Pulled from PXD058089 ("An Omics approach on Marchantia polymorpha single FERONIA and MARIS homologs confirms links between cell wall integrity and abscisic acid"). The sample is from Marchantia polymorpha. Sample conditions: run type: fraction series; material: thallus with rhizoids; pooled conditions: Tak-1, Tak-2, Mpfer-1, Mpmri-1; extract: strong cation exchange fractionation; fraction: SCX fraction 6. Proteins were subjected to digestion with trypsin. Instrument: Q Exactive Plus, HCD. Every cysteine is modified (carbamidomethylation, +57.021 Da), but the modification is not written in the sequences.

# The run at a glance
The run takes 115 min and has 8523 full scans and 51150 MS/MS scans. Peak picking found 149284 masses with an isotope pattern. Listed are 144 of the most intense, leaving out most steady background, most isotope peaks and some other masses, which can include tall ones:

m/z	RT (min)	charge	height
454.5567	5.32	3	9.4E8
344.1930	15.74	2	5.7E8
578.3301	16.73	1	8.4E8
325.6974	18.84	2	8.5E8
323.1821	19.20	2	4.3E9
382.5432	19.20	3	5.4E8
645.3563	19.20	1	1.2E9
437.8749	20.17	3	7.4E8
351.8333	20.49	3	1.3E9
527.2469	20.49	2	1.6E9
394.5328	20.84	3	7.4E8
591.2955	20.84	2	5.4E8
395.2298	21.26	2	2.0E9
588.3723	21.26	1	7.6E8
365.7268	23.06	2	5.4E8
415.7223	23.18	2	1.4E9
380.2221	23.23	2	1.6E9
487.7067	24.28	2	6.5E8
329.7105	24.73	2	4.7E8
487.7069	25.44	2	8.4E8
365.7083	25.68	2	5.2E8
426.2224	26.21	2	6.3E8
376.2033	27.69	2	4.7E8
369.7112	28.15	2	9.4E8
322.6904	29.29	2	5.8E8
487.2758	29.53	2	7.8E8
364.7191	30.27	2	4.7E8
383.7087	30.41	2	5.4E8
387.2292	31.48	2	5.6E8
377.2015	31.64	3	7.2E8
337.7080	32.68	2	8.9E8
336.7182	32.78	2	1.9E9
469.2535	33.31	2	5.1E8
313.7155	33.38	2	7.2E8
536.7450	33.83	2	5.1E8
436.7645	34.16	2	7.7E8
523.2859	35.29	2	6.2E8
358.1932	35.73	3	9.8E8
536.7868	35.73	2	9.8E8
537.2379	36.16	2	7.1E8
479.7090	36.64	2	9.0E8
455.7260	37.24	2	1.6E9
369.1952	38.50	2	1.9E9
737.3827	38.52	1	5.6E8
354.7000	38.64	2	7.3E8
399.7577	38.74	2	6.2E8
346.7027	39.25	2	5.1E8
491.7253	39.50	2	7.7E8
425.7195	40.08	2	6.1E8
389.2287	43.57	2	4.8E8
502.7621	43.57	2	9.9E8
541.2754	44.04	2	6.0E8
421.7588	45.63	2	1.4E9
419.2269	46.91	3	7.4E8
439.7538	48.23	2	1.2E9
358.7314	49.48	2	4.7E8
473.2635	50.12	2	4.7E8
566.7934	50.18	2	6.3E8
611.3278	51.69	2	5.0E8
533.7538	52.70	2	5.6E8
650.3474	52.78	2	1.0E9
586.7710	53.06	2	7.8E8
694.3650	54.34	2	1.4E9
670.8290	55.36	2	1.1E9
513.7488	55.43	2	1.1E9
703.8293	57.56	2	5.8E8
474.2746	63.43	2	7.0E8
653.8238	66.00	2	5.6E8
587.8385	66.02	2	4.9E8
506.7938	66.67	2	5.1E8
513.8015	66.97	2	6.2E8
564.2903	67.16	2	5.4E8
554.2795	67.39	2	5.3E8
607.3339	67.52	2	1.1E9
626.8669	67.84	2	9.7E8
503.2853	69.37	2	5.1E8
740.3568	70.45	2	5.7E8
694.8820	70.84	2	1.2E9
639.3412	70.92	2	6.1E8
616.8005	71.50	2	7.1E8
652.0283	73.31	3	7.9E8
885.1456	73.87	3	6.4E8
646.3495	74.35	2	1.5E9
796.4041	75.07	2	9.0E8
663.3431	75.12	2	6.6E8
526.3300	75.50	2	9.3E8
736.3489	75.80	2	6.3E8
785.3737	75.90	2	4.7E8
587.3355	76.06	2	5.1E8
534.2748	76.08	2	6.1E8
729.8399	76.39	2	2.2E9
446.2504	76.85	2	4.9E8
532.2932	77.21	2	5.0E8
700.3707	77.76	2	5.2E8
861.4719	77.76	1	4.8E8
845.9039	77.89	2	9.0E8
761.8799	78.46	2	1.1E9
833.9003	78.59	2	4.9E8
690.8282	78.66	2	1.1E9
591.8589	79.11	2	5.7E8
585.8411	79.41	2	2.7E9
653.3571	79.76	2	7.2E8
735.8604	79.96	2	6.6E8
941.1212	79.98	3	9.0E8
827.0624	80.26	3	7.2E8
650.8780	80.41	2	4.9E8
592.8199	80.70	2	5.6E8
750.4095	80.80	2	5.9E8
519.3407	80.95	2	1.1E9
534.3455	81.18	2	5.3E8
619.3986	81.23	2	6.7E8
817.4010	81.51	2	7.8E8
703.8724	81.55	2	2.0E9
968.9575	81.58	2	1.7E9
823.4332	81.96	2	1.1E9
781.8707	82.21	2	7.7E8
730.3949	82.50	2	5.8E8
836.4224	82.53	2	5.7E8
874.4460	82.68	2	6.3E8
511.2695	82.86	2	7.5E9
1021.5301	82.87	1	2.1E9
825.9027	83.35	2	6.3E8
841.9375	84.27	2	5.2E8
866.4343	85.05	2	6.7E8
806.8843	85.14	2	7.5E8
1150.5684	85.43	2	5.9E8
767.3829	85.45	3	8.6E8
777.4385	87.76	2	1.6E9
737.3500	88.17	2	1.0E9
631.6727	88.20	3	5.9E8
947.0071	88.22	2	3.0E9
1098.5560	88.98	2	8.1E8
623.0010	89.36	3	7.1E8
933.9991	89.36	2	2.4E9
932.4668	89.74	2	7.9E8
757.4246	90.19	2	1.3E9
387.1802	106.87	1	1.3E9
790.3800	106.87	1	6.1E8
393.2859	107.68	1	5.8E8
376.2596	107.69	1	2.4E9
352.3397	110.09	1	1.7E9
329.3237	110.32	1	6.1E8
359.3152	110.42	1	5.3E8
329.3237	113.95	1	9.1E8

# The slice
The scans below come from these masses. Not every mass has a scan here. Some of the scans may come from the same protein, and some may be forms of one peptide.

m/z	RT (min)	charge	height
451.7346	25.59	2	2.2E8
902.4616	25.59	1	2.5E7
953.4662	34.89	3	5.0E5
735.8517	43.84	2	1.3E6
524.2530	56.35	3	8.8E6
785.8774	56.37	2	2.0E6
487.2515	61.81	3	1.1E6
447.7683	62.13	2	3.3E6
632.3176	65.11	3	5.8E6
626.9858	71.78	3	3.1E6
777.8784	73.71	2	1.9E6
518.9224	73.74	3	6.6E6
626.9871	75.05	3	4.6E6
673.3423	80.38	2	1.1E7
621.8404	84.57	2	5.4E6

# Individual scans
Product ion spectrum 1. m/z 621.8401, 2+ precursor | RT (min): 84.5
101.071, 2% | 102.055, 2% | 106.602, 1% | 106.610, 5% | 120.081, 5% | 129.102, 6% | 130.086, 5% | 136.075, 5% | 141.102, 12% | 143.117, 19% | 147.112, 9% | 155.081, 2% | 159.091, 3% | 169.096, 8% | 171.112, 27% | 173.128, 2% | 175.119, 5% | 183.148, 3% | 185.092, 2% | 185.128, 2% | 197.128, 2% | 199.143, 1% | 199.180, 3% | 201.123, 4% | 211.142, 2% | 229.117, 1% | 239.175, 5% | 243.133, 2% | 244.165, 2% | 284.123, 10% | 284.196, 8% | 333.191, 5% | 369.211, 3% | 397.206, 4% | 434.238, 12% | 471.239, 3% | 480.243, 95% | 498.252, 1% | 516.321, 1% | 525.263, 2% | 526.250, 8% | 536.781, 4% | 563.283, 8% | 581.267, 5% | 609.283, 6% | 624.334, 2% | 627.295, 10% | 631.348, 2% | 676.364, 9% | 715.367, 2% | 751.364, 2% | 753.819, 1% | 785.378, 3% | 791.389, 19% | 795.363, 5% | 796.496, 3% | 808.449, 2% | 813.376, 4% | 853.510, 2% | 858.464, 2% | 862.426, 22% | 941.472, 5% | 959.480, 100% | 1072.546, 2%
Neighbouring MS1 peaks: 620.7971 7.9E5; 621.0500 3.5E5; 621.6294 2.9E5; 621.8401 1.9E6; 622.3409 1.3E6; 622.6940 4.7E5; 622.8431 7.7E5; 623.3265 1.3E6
Ranking:
  GLIPADLETWK 99%
Identified fragments:
y_8 959.480
y_8++ 480.243
b_2 171.112
y_7 862.426
y_6 791.389
a_2 143.117
int PA-CO 141.102
y_3 434.238
int PADLET 627.295
int PAD 284.123
y_5 676.364
y_1 147.112
int PA 169.096
b_3 284.196
int PADLE 526.250
y_4 563.283
y_1-H2O 129.102
y_2 333.191
y_1-NH3 130.086
y_8-H2O 941.472
int IPAD 397.206
y_9++ 536.781
int DL-CO 201.123
immonium W 159.091
y_8-H2O++ 471.239
int IP-CO 183.148
int LE 243.133
immonium E 102.055
int IP 211.142
int DL 229.117

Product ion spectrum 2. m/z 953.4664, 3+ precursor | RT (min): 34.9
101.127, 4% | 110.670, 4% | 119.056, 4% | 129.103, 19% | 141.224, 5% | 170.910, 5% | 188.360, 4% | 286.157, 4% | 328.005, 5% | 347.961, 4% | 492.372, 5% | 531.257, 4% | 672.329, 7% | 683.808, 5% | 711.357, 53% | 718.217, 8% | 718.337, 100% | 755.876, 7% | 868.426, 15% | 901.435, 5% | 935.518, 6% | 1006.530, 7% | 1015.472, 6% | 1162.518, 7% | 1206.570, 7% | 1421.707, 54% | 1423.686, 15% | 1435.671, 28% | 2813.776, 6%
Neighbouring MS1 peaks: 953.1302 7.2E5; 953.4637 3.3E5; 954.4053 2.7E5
Ranking:
  YGSQSSLGQGVQVGSTGTVFSLIGQ[+0.9840]EDR 30%
Identified fragments:
y_6 718.337
b_15 1435.671
y_13 1423.686
y_14++ 755.876
y_8-NH3 901.435

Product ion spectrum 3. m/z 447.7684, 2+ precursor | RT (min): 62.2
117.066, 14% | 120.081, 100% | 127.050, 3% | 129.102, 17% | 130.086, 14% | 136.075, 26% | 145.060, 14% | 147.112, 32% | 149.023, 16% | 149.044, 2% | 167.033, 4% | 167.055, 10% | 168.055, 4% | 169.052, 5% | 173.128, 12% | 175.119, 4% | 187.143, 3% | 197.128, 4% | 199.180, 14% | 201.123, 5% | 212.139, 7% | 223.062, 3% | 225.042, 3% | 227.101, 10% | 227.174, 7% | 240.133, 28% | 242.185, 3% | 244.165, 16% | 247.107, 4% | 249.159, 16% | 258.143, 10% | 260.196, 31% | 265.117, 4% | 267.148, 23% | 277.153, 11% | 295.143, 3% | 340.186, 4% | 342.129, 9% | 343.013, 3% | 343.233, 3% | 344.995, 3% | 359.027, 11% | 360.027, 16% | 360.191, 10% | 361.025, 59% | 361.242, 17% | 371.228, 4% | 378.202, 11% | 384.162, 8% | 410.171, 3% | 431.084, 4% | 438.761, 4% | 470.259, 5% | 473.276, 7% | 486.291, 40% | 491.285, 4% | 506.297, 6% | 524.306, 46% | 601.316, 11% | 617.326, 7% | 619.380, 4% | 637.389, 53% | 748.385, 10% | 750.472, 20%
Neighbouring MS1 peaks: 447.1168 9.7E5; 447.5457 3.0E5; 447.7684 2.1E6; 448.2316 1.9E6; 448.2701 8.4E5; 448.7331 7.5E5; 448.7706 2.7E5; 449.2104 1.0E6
Ranking:
  GSLLYTIK 99%
Identified fragments:
y_5 637.389
y_4 524.306
y_1 147.112
y_2 260.196
b_3-H2O 240.133
immonium Y 136.075
y_6 750.472
y_3 361.242
y_1-H2O 129.102
a_2 117.066
y_1-NH3 130.086
b_2 145.060
int LYT 378.202
b_3 258.143
int LYT-H2O 360.191
b_6-H2O 617.326
y_4-H2O 506.297
b_4 371.228
y_5-H2O 619.380
p-H2O++ 438.761
int LLYT 491.285
y_2-H2O 242.185
b_2-H2O 127.050
y_3-H2O 343.233
Looks chimeric with: FFDPEIK, 2+, precursor 448.23. Ions: b_2 295.143, b_3 410.171, y_4 486.291, y_5 601.316, y_6 748.385

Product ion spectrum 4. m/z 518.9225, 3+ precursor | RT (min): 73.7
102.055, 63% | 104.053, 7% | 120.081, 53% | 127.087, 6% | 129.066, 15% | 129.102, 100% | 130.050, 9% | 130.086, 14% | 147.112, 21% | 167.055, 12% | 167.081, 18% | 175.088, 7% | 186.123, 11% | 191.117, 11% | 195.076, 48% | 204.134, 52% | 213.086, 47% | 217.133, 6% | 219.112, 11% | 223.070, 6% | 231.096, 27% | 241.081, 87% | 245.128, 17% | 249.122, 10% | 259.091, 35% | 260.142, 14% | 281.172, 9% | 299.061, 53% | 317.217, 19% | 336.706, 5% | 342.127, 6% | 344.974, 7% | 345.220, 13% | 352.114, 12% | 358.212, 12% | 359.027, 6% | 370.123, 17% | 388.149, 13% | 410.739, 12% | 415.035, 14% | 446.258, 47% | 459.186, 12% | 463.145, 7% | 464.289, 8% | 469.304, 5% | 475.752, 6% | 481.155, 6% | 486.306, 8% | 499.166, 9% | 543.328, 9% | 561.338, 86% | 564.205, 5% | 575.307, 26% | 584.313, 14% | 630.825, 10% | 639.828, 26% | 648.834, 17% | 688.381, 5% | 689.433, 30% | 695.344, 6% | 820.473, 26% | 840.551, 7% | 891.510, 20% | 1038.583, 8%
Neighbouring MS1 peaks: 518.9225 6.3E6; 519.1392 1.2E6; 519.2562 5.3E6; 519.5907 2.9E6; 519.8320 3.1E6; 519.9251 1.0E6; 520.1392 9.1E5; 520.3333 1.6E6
Ranking:
  EEEEFAMKPFIGK 99%
Identified fragments:
y_1-H2O 129.102
b_2-H2O 241.081
y_5 561.338
a_1 102.055
immonium F 120.081
y_2 204.134
y_8++ 446.258
b_2 259.091
y_6 689.433
a_2 231.096
y_11-H2O++ 639.828
y_7 820.473
y_10-H2O++ 575.307
y_1 147.112
y_8 891.510
y_3 317.217
int PF 245.128
y_11++ 648.834
b_3-H2O 370.123
int MK 260.142
y_10++ 584.313
y_1-NH3 130.086
y_6++ 345.220
y_7++ 410.739
int PFI 358.212
y_2-H2O 186.123
int FA-CO 191.117
int FA 219.112
b_4-H2O 499.166
y_5++ 281.172
int KPFI 486.306
y_4 464.289
y_9 1038.583
immonium M 104.053
int PF-CO 217.133
y_6-NH3++ 336.706

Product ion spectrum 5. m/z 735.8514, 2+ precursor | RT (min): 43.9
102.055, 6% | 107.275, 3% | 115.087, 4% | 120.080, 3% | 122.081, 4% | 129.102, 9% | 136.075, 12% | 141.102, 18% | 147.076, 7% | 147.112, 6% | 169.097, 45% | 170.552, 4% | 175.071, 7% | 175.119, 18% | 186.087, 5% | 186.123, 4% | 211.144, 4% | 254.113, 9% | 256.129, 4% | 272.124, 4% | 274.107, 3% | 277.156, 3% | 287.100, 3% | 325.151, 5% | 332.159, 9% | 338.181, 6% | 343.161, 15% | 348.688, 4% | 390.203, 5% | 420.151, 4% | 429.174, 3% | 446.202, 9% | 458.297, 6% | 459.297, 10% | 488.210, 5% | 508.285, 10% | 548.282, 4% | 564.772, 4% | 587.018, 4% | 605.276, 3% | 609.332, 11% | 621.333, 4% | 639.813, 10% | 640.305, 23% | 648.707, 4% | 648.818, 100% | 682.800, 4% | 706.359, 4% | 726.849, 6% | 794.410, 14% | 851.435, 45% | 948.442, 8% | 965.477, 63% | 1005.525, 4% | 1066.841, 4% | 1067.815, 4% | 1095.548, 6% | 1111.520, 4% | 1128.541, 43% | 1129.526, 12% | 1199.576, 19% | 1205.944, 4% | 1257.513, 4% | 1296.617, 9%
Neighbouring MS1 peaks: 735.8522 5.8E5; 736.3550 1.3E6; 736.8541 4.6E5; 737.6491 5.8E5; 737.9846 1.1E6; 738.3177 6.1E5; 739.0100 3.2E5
Ranking:
  SSPAYNGGQTGLYR 99%
Identified fragments:
y_12++ 648.818
y_9 965.477
y_8 851.435
int PA 169.097
y_10 1128.541
y_12-NH3++ 640.305
y_11 1199.576
int PA-CO 141.102
y_1 175.119
b_4 343.161
y_7 794.410
immonium Y 136.075
y_5 609.332
y_12-H2O++ 639.813
y_4 508.285
int PAY 332.159
int PAYN 446.202
y_12 1296.617
b_3-H2O 254.113
y_9-NH3 948.442
a_2 147.076
b_2 175.071
p-H2O++ 726.849
y_2 338.181
b_4-H2O 325.151
int GQ 186.087
b_5-H2O 488.210
y_10++ 564.772
b_3 272.124
y_10-NH3 1111.520
int SPA 256.129
int LY 277.156

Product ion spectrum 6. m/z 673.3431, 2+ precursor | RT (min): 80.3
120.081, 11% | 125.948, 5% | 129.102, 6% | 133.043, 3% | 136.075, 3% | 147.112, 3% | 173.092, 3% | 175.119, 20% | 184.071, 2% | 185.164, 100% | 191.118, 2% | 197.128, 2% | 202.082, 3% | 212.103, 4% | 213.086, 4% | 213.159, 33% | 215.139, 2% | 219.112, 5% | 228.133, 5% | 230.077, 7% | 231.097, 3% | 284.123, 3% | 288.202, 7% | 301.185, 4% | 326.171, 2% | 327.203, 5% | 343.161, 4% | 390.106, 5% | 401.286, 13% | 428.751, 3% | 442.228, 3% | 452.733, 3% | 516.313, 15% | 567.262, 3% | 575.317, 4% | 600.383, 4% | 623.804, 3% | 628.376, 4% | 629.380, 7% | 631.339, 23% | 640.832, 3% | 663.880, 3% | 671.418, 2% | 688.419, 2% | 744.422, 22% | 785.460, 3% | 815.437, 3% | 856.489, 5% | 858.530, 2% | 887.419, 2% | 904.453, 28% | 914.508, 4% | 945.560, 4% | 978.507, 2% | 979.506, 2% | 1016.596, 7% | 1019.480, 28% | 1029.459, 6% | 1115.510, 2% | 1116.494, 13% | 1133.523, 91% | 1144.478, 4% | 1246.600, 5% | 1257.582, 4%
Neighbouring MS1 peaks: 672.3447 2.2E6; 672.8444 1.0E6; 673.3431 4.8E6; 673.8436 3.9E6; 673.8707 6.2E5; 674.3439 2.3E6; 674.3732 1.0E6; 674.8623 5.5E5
Ranking:
  VINDCLDDLIR 99%
Identified fragments:
a_2 185.164
y_9 1133.523
b_2 213.159
y_7 904.453
y_8 1019.480
y_5 631.339
y_6 744.422
y_1 175.119
y_4 516.313
y_9-NH3 1116.494
y_3 401.286
int ND 230.077
y_2 288.202
b_3 327.203
int NDC 390.106
int IN 228.133
y_10 1246.600
int IND 343.161
b_4 442.228
y_9++ 567.262
immonium C(cam) 133.043
int ND-CO 202.082
y_7++ 452.733
y_10++ 623.804
y_9-H2O 1115.510
y_7-NH3 887.419

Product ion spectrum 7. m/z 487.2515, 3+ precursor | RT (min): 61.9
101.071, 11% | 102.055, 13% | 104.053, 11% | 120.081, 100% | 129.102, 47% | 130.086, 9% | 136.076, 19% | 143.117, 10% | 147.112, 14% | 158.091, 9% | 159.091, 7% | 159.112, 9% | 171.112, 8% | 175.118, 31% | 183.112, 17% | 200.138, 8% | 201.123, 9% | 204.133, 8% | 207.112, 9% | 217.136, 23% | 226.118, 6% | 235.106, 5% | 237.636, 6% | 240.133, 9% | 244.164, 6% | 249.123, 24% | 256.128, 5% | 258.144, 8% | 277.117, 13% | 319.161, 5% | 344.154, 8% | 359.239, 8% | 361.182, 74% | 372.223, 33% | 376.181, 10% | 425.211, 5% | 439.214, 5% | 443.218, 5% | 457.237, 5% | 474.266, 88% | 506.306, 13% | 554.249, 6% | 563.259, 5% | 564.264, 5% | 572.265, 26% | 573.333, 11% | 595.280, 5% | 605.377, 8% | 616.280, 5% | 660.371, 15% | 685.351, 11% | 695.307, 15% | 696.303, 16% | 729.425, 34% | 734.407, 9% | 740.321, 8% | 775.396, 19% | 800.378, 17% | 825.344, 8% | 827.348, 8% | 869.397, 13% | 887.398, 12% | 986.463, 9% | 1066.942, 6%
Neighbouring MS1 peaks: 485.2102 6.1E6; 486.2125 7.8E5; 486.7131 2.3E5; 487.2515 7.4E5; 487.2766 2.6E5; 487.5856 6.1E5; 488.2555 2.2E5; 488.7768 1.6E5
Ranking:
  KAQDEIDSVLGER 99%
Identified fragments:
y_4 474.266
y_3 361.182
y_1 175.118
b_5 572.265
y_7 775.396
b_7 800.378
b_2-NH3 183.112
y_6 660.371
immonium E 102.055
b_8-H2O 869.397
b_8 887.398
immonium Q 101.071
y_5 573.333
b_6 685.351
int LG-CO 143.117
b_9 986.463
y_1-NH3 158.091
y_3-NH3 344.154
int LG 171.112
b_2 200.138
b_5-H2O 554.249
y_4++ 237.636
y_4-NH3 457.237
b_4 443.218
b_4-H2O 425.211

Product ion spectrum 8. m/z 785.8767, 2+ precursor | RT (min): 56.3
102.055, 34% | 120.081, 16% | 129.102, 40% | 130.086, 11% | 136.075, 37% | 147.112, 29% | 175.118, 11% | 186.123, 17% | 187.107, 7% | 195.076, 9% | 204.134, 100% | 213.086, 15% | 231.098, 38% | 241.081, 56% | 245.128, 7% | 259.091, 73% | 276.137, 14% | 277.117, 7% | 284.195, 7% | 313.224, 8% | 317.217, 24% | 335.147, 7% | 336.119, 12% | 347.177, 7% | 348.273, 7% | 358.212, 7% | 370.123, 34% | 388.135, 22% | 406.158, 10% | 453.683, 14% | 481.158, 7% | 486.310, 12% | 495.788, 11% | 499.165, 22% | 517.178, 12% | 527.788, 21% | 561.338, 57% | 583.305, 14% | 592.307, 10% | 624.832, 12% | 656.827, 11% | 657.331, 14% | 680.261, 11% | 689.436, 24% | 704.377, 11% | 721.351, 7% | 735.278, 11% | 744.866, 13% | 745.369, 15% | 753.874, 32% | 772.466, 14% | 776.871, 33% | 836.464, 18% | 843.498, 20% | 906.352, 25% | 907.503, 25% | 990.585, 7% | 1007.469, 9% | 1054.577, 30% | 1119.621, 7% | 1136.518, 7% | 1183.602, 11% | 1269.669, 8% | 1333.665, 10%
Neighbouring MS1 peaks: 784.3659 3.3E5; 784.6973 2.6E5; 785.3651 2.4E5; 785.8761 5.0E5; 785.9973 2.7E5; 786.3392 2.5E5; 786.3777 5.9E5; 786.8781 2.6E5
Compared with scan 4, the neutral mass is about 15.99 Da heavier. Recurring here: scan 4's b_2, y_1, y_2, y_3, y_5 and y_6. Moved by the same mass, divided by the ion's charge: scan 4's y_7 to 836.464, y_8 to 907.503, y_9 to 1054.577, y_10++ to 592.307, y_11++ to 656.827.
Ranking:
  EEEEFAM[+15.9949]KPFIGK 99%
Identified fragments:
y_2 204.134
b_2 259.091
y_5 561.338
b_2-H2O 241.081
y_1-H2O 129.102
a_2 231.098
b_3-H2O 370.123
a_1 102.055
p-H2O++ 776.871
p-CH4SO++ 753.874
y_9 1054.577
y_1 147.112
y_8 907.503
y_3 317.217
y_6 689.436
b_3 388.135
b_4-H2O 499.165
y_9++ 527.788
y_7 836.464
y_2-H2O 186.123
immonium F 120.081
y_10-H2O++ 583.305
y_7-CH4SO 772.466
y_11++ 13C 657.331
int M[+15.9949]K 276.137
b_4 517.178
y_11-CH4SO++ 624.832
y_11++ 656.827
y_9-CH4SO++ 495.788
y_10 1183.602
y_1-NH3 130.086
b_6 735.278
int EEF 406.158
y_10++ 592.307
int PF 245.128
int PFI 358.212
y_2-NH3 187.107
int EF 277.117
y_10-CH4SO 1119.621
y_12++ 721.351

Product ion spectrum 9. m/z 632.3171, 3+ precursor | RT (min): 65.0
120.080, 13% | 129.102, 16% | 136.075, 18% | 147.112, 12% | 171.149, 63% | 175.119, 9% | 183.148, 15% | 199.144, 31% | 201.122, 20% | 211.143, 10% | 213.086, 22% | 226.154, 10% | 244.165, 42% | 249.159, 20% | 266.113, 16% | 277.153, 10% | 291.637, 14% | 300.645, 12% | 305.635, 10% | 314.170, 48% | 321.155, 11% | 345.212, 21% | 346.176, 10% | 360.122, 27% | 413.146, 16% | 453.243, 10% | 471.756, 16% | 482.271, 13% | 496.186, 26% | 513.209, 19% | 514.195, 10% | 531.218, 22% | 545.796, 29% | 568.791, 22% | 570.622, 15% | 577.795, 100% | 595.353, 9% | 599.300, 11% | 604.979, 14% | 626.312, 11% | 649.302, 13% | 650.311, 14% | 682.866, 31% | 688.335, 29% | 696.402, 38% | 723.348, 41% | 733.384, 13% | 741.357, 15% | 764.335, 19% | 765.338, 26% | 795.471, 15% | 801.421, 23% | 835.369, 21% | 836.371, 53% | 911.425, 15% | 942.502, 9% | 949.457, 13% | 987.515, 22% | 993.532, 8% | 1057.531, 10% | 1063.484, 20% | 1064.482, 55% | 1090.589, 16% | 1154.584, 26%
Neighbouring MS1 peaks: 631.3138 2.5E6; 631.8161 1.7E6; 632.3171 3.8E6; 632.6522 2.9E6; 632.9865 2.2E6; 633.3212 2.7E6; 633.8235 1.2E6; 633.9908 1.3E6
Ranking:
  QGPM[+15.9949]TPLPDM[+15.9949]VTIHTPK 99%
Identified fragments:
y_10++ 577.795
y_2 244.165
b_7-H2O 723.348
y_6 696.402
y_12++ 682.866
y_10-CH4SO++ 545.796
int PDM[+15.9949] 360.122
y_10 1154.584
y_10-H2O++ 568.791
b_5 531.218
y_3 345.212
b_5-H2O 513.209
y_10-CH4SO 1090.589
b_3-NH3 266.113
b_4-NH3 413.146
y_8++ 471.756
y_1-H2O 129.102
y_15+++ 570.622
y_7 795.471
b_7 741.357
y_4 482.271
y_13++ 733.384
y_1 147.112
p-H2O+++ 626.312
int TIHT 453.243
b_5-NH3 514.195
y_9 1057.531
y_2-H2O 226.154
y_5 595.353
y_8 942.502
y_9-CH4SO 993.532

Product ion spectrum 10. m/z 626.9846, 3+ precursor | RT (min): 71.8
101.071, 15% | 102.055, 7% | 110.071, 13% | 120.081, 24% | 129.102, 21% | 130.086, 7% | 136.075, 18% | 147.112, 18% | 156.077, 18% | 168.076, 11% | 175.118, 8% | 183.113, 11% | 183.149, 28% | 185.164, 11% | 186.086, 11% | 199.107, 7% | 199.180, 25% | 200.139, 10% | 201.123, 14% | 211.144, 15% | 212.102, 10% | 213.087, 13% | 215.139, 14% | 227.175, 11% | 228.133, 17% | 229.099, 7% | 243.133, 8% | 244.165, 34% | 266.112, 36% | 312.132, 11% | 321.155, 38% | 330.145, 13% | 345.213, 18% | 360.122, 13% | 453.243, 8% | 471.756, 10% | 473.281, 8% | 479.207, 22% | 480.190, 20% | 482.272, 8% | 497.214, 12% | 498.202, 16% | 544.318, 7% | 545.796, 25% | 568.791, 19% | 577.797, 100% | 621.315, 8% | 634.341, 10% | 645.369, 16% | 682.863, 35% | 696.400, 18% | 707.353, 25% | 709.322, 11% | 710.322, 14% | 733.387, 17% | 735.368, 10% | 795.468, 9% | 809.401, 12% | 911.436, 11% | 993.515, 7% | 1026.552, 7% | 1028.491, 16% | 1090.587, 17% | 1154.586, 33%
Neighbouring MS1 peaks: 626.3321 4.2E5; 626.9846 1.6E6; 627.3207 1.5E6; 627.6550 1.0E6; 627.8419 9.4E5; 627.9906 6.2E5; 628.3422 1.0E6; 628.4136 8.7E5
Relative to scan 9, the neutral mass is about 16.00 Da lighter. Recurring here: scan 9's y_4, y_6, y_7, y_8++, y_10, y_10++, y_12++ and y_13++.
Ranking:
  QGPMTPLPDM[+15.9949]VTIHTPK 99%
Identified fragments:
y_10++ 577.797
b_3-NH3 266.112
y_12++ 682.863
y_2 244.165
y_10 1154.586
int PL-CO 183.149
y_10-CH4SO++ 545.796
b_7-H2O 707.353
y_1-H2O 129.102
y_10-H2O++ 568.791
y_1 147.112
y_6 696.400
y_3 345.213
y_10-CH4SO 1090.587
y_13++ 733.387
b_5-NH3 498.202
a_1 101.071
int PL 211.144
int VT 201.123
int TI 215.139
int PMT 330.145
immonium H 110.071
int PD 213.087
int PDM[+15.9949] 360.122
b_5-H2O 497.214
b_2 186.086
int VT-H2O 183.113
b_2-H2O 168.076
y_11++ 634.341
y_8++ 471.756
y_7 795.468
y_4 482.272
p-NH3+++ 621.315
int TIHT 453.243
int TP 199.107
y_1-NH3 130.086
int PM 229.099

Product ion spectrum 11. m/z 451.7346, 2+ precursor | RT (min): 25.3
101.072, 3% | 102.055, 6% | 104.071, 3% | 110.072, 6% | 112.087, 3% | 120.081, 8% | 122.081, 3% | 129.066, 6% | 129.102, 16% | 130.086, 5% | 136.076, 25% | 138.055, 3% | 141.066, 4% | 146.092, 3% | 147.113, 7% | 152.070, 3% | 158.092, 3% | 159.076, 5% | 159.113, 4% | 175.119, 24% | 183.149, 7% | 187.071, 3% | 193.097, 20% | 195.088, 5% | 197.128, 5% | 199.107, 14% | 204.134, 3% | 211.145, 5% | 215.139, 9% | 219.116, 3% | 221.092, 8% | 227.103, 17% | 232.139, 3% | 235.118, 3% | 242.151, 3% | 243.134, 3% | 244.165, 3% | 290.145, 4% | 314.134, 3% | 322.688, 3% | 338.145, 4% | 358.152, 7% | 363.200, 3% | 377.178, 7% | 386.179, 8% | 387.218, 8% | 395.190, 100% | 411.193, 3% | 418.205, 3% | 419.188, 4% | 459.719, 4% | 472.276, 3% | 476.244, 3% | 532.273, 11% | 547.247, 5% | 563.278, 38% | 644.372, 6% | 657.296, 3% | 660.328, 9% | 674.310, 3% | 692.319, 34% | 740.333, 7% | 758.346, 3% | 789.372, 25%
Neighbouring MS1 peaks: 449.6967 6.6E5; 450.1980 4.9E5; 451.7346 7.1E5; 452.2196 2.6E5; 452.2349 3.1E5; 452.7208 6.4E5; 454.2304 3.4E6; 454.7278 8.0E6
Ranking:
  IPESVSDR 99%
Identified fragments:
y_7++ 395.190
y_5 563.278
y_6 692.319
y_7 789.372
y_1 175.119
int PE 227.103
int PE-CO 199.107
a_2 183.149
y_3 377.178
immonium E 102.055
b_2 211.145
y_2 290.145
y_4 476.244
y_6-H2O 674.310
int PES 314.134
immonium R-NH3 112.087
y_1-NH3 158.092

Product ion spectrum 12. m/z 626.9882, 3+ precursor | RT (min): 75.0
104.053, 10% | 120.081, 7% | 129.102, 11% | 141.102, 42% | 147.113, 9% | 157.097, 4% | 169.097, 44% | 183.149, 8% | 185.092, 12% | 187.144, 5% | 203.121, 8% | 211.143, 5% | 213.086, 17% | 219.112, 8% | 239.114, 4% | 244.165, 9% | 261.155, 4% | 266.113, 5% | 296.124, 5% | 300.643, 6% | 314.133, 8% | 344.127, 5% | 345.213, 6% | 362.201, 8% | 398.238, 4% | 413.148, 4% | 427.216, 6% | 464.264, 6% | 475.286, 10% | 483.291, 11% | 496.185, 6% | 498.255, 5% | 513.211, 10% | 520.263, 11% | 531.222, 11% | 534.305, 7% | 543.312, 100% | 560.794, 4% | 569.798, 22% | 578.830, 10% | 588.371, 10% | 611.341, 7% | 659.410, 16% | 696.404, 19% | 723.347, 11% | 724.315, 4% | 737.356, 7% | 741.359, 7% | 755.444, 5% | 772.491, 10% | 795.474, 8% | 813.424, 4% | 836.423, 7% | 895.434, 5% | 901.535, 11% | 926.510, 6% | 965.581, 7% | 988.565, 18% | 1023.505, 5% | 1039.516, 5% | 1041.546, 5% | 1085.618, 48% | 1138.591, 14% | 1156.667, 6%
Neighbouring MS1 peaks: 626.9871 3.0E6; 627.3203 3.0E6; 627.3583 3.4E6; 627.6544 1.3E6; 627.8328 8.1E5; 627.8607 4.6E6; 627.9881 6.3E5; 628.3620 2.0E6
Same precursor as scan 10, but 3 min later. A modification may sit on another residue here, which would move the fragments between the two sites. Recurring here: scan 10's y_1, y_2, y_3, y_6 and y_7.
Ranking:
  QGPM[+15.9949]TPLPDMVTIHTPK 99%
Identified fragments:
y_10++ 569.798
y_6 696.404
y_10 1138.591
y_1-H2O 129.102
b_7-H2O 723.347
b_5 531.222
immonium M 104.053
b_5-H2O 513.211
y_1 147.113
y_2 244.165
y_7 795.474
b_7 741.359
y_3 345.213
y_4-H2O 464.264
y_8 926.510
int PDM 344.127
b_3-NH3 266.113
y_9 1041.546
y_10-H2O++ 560.794
b_4-NH3 413.148
y_7++ 398.238

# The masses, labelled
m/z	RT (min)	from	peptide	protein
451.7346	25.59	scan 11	IPESVSDR	Uncharacterized protein (A0A176WSZ3)
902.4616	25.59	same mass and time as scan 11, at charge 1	IPESVSDR	Uncharacterized protein (A0A176WSZ3)
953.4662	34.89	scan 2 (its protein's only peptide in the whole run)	YGSQSSLGQGVQVGSTGTVFSLIGQ[+0.9840]EDR (only a guess)	Uncharacterized protein (A0A176WT61), if the peptide is right (rests on one peptide)
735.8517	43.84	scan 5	SSPAYNGGQTGLYR	Uncharacterized protein (A0A176WSZ3)
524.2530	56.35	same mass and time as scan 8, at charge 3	EEEEFAM[+15.9949]KPFIGK	30S ribosomal protein S3, chloroplastic (A0A176VRR6)
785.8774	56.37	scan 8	EEEEFAM[+15.9949]KPFIGK	30S ribosomal protein S3, chloroplastic (A0A176VRR6)
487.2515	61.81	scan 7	KAQDEIDSVLGER	Cytochrome P450 (A0A176WS65)
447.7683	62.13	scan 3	GSLLYTIK	Rieske-like [2Fe-2S] domain-containing protein (A0AAF6AUZ5)
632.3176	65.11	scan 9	QGPM[+15.9949]TPLPDM[+15.9949]VTIHTPK	30S ribosomal protein S3, chloroplastic (A0A176VRR6)
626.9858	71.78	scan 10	QGPMTPLPDM[+15.9949]VTIHTPK	30S ribosomal protein S3, chloroplastic (A0A176VRR6)
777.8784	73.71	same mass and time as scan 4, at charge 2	EEEEFAMKPFIGK	30S ribosomal protein S3, chloroplastic (A0A176VRR6)
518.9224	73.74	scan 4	EEEEFAMKPFIGK	30S ribosomal protein S3, chloroplastic (A0A176VRR6)
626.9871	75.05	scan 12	QGPM[+15.9949]TPLPDMVTIHTPK	30S ribosomal protein S3, chloroplastic (A0A176VRR6)
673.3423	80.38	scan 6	VINDCLDDLIR	Cytochrome P450 (A0A176WS65)
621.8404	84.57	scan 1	GLIPADLETWK	Cytochrome P450 (A0A176WS65)

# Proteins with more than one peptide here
- Scans 1, 6 and 7: 3 peptides of Cytochrome P450 (AXG93_3053s1070, A0A176WS65). These scans cover residues 164-174, 299-309 and 388-400 of its 597 residues.
- Scans 4, 8, 9, 10 and 12: 2 peptides of 30S ribosomal protein S3, chloroplastic (AXG93_2930s1060, A0A176VRR6). These scans cover residues 226-255 of its 260 residues.
- Scans 5 and 11: 2 peptides of Uncharacterized protein (AXG93_1154s1770, A0A176WSZ3). These scans cover residues 174-195 of its 490 residues.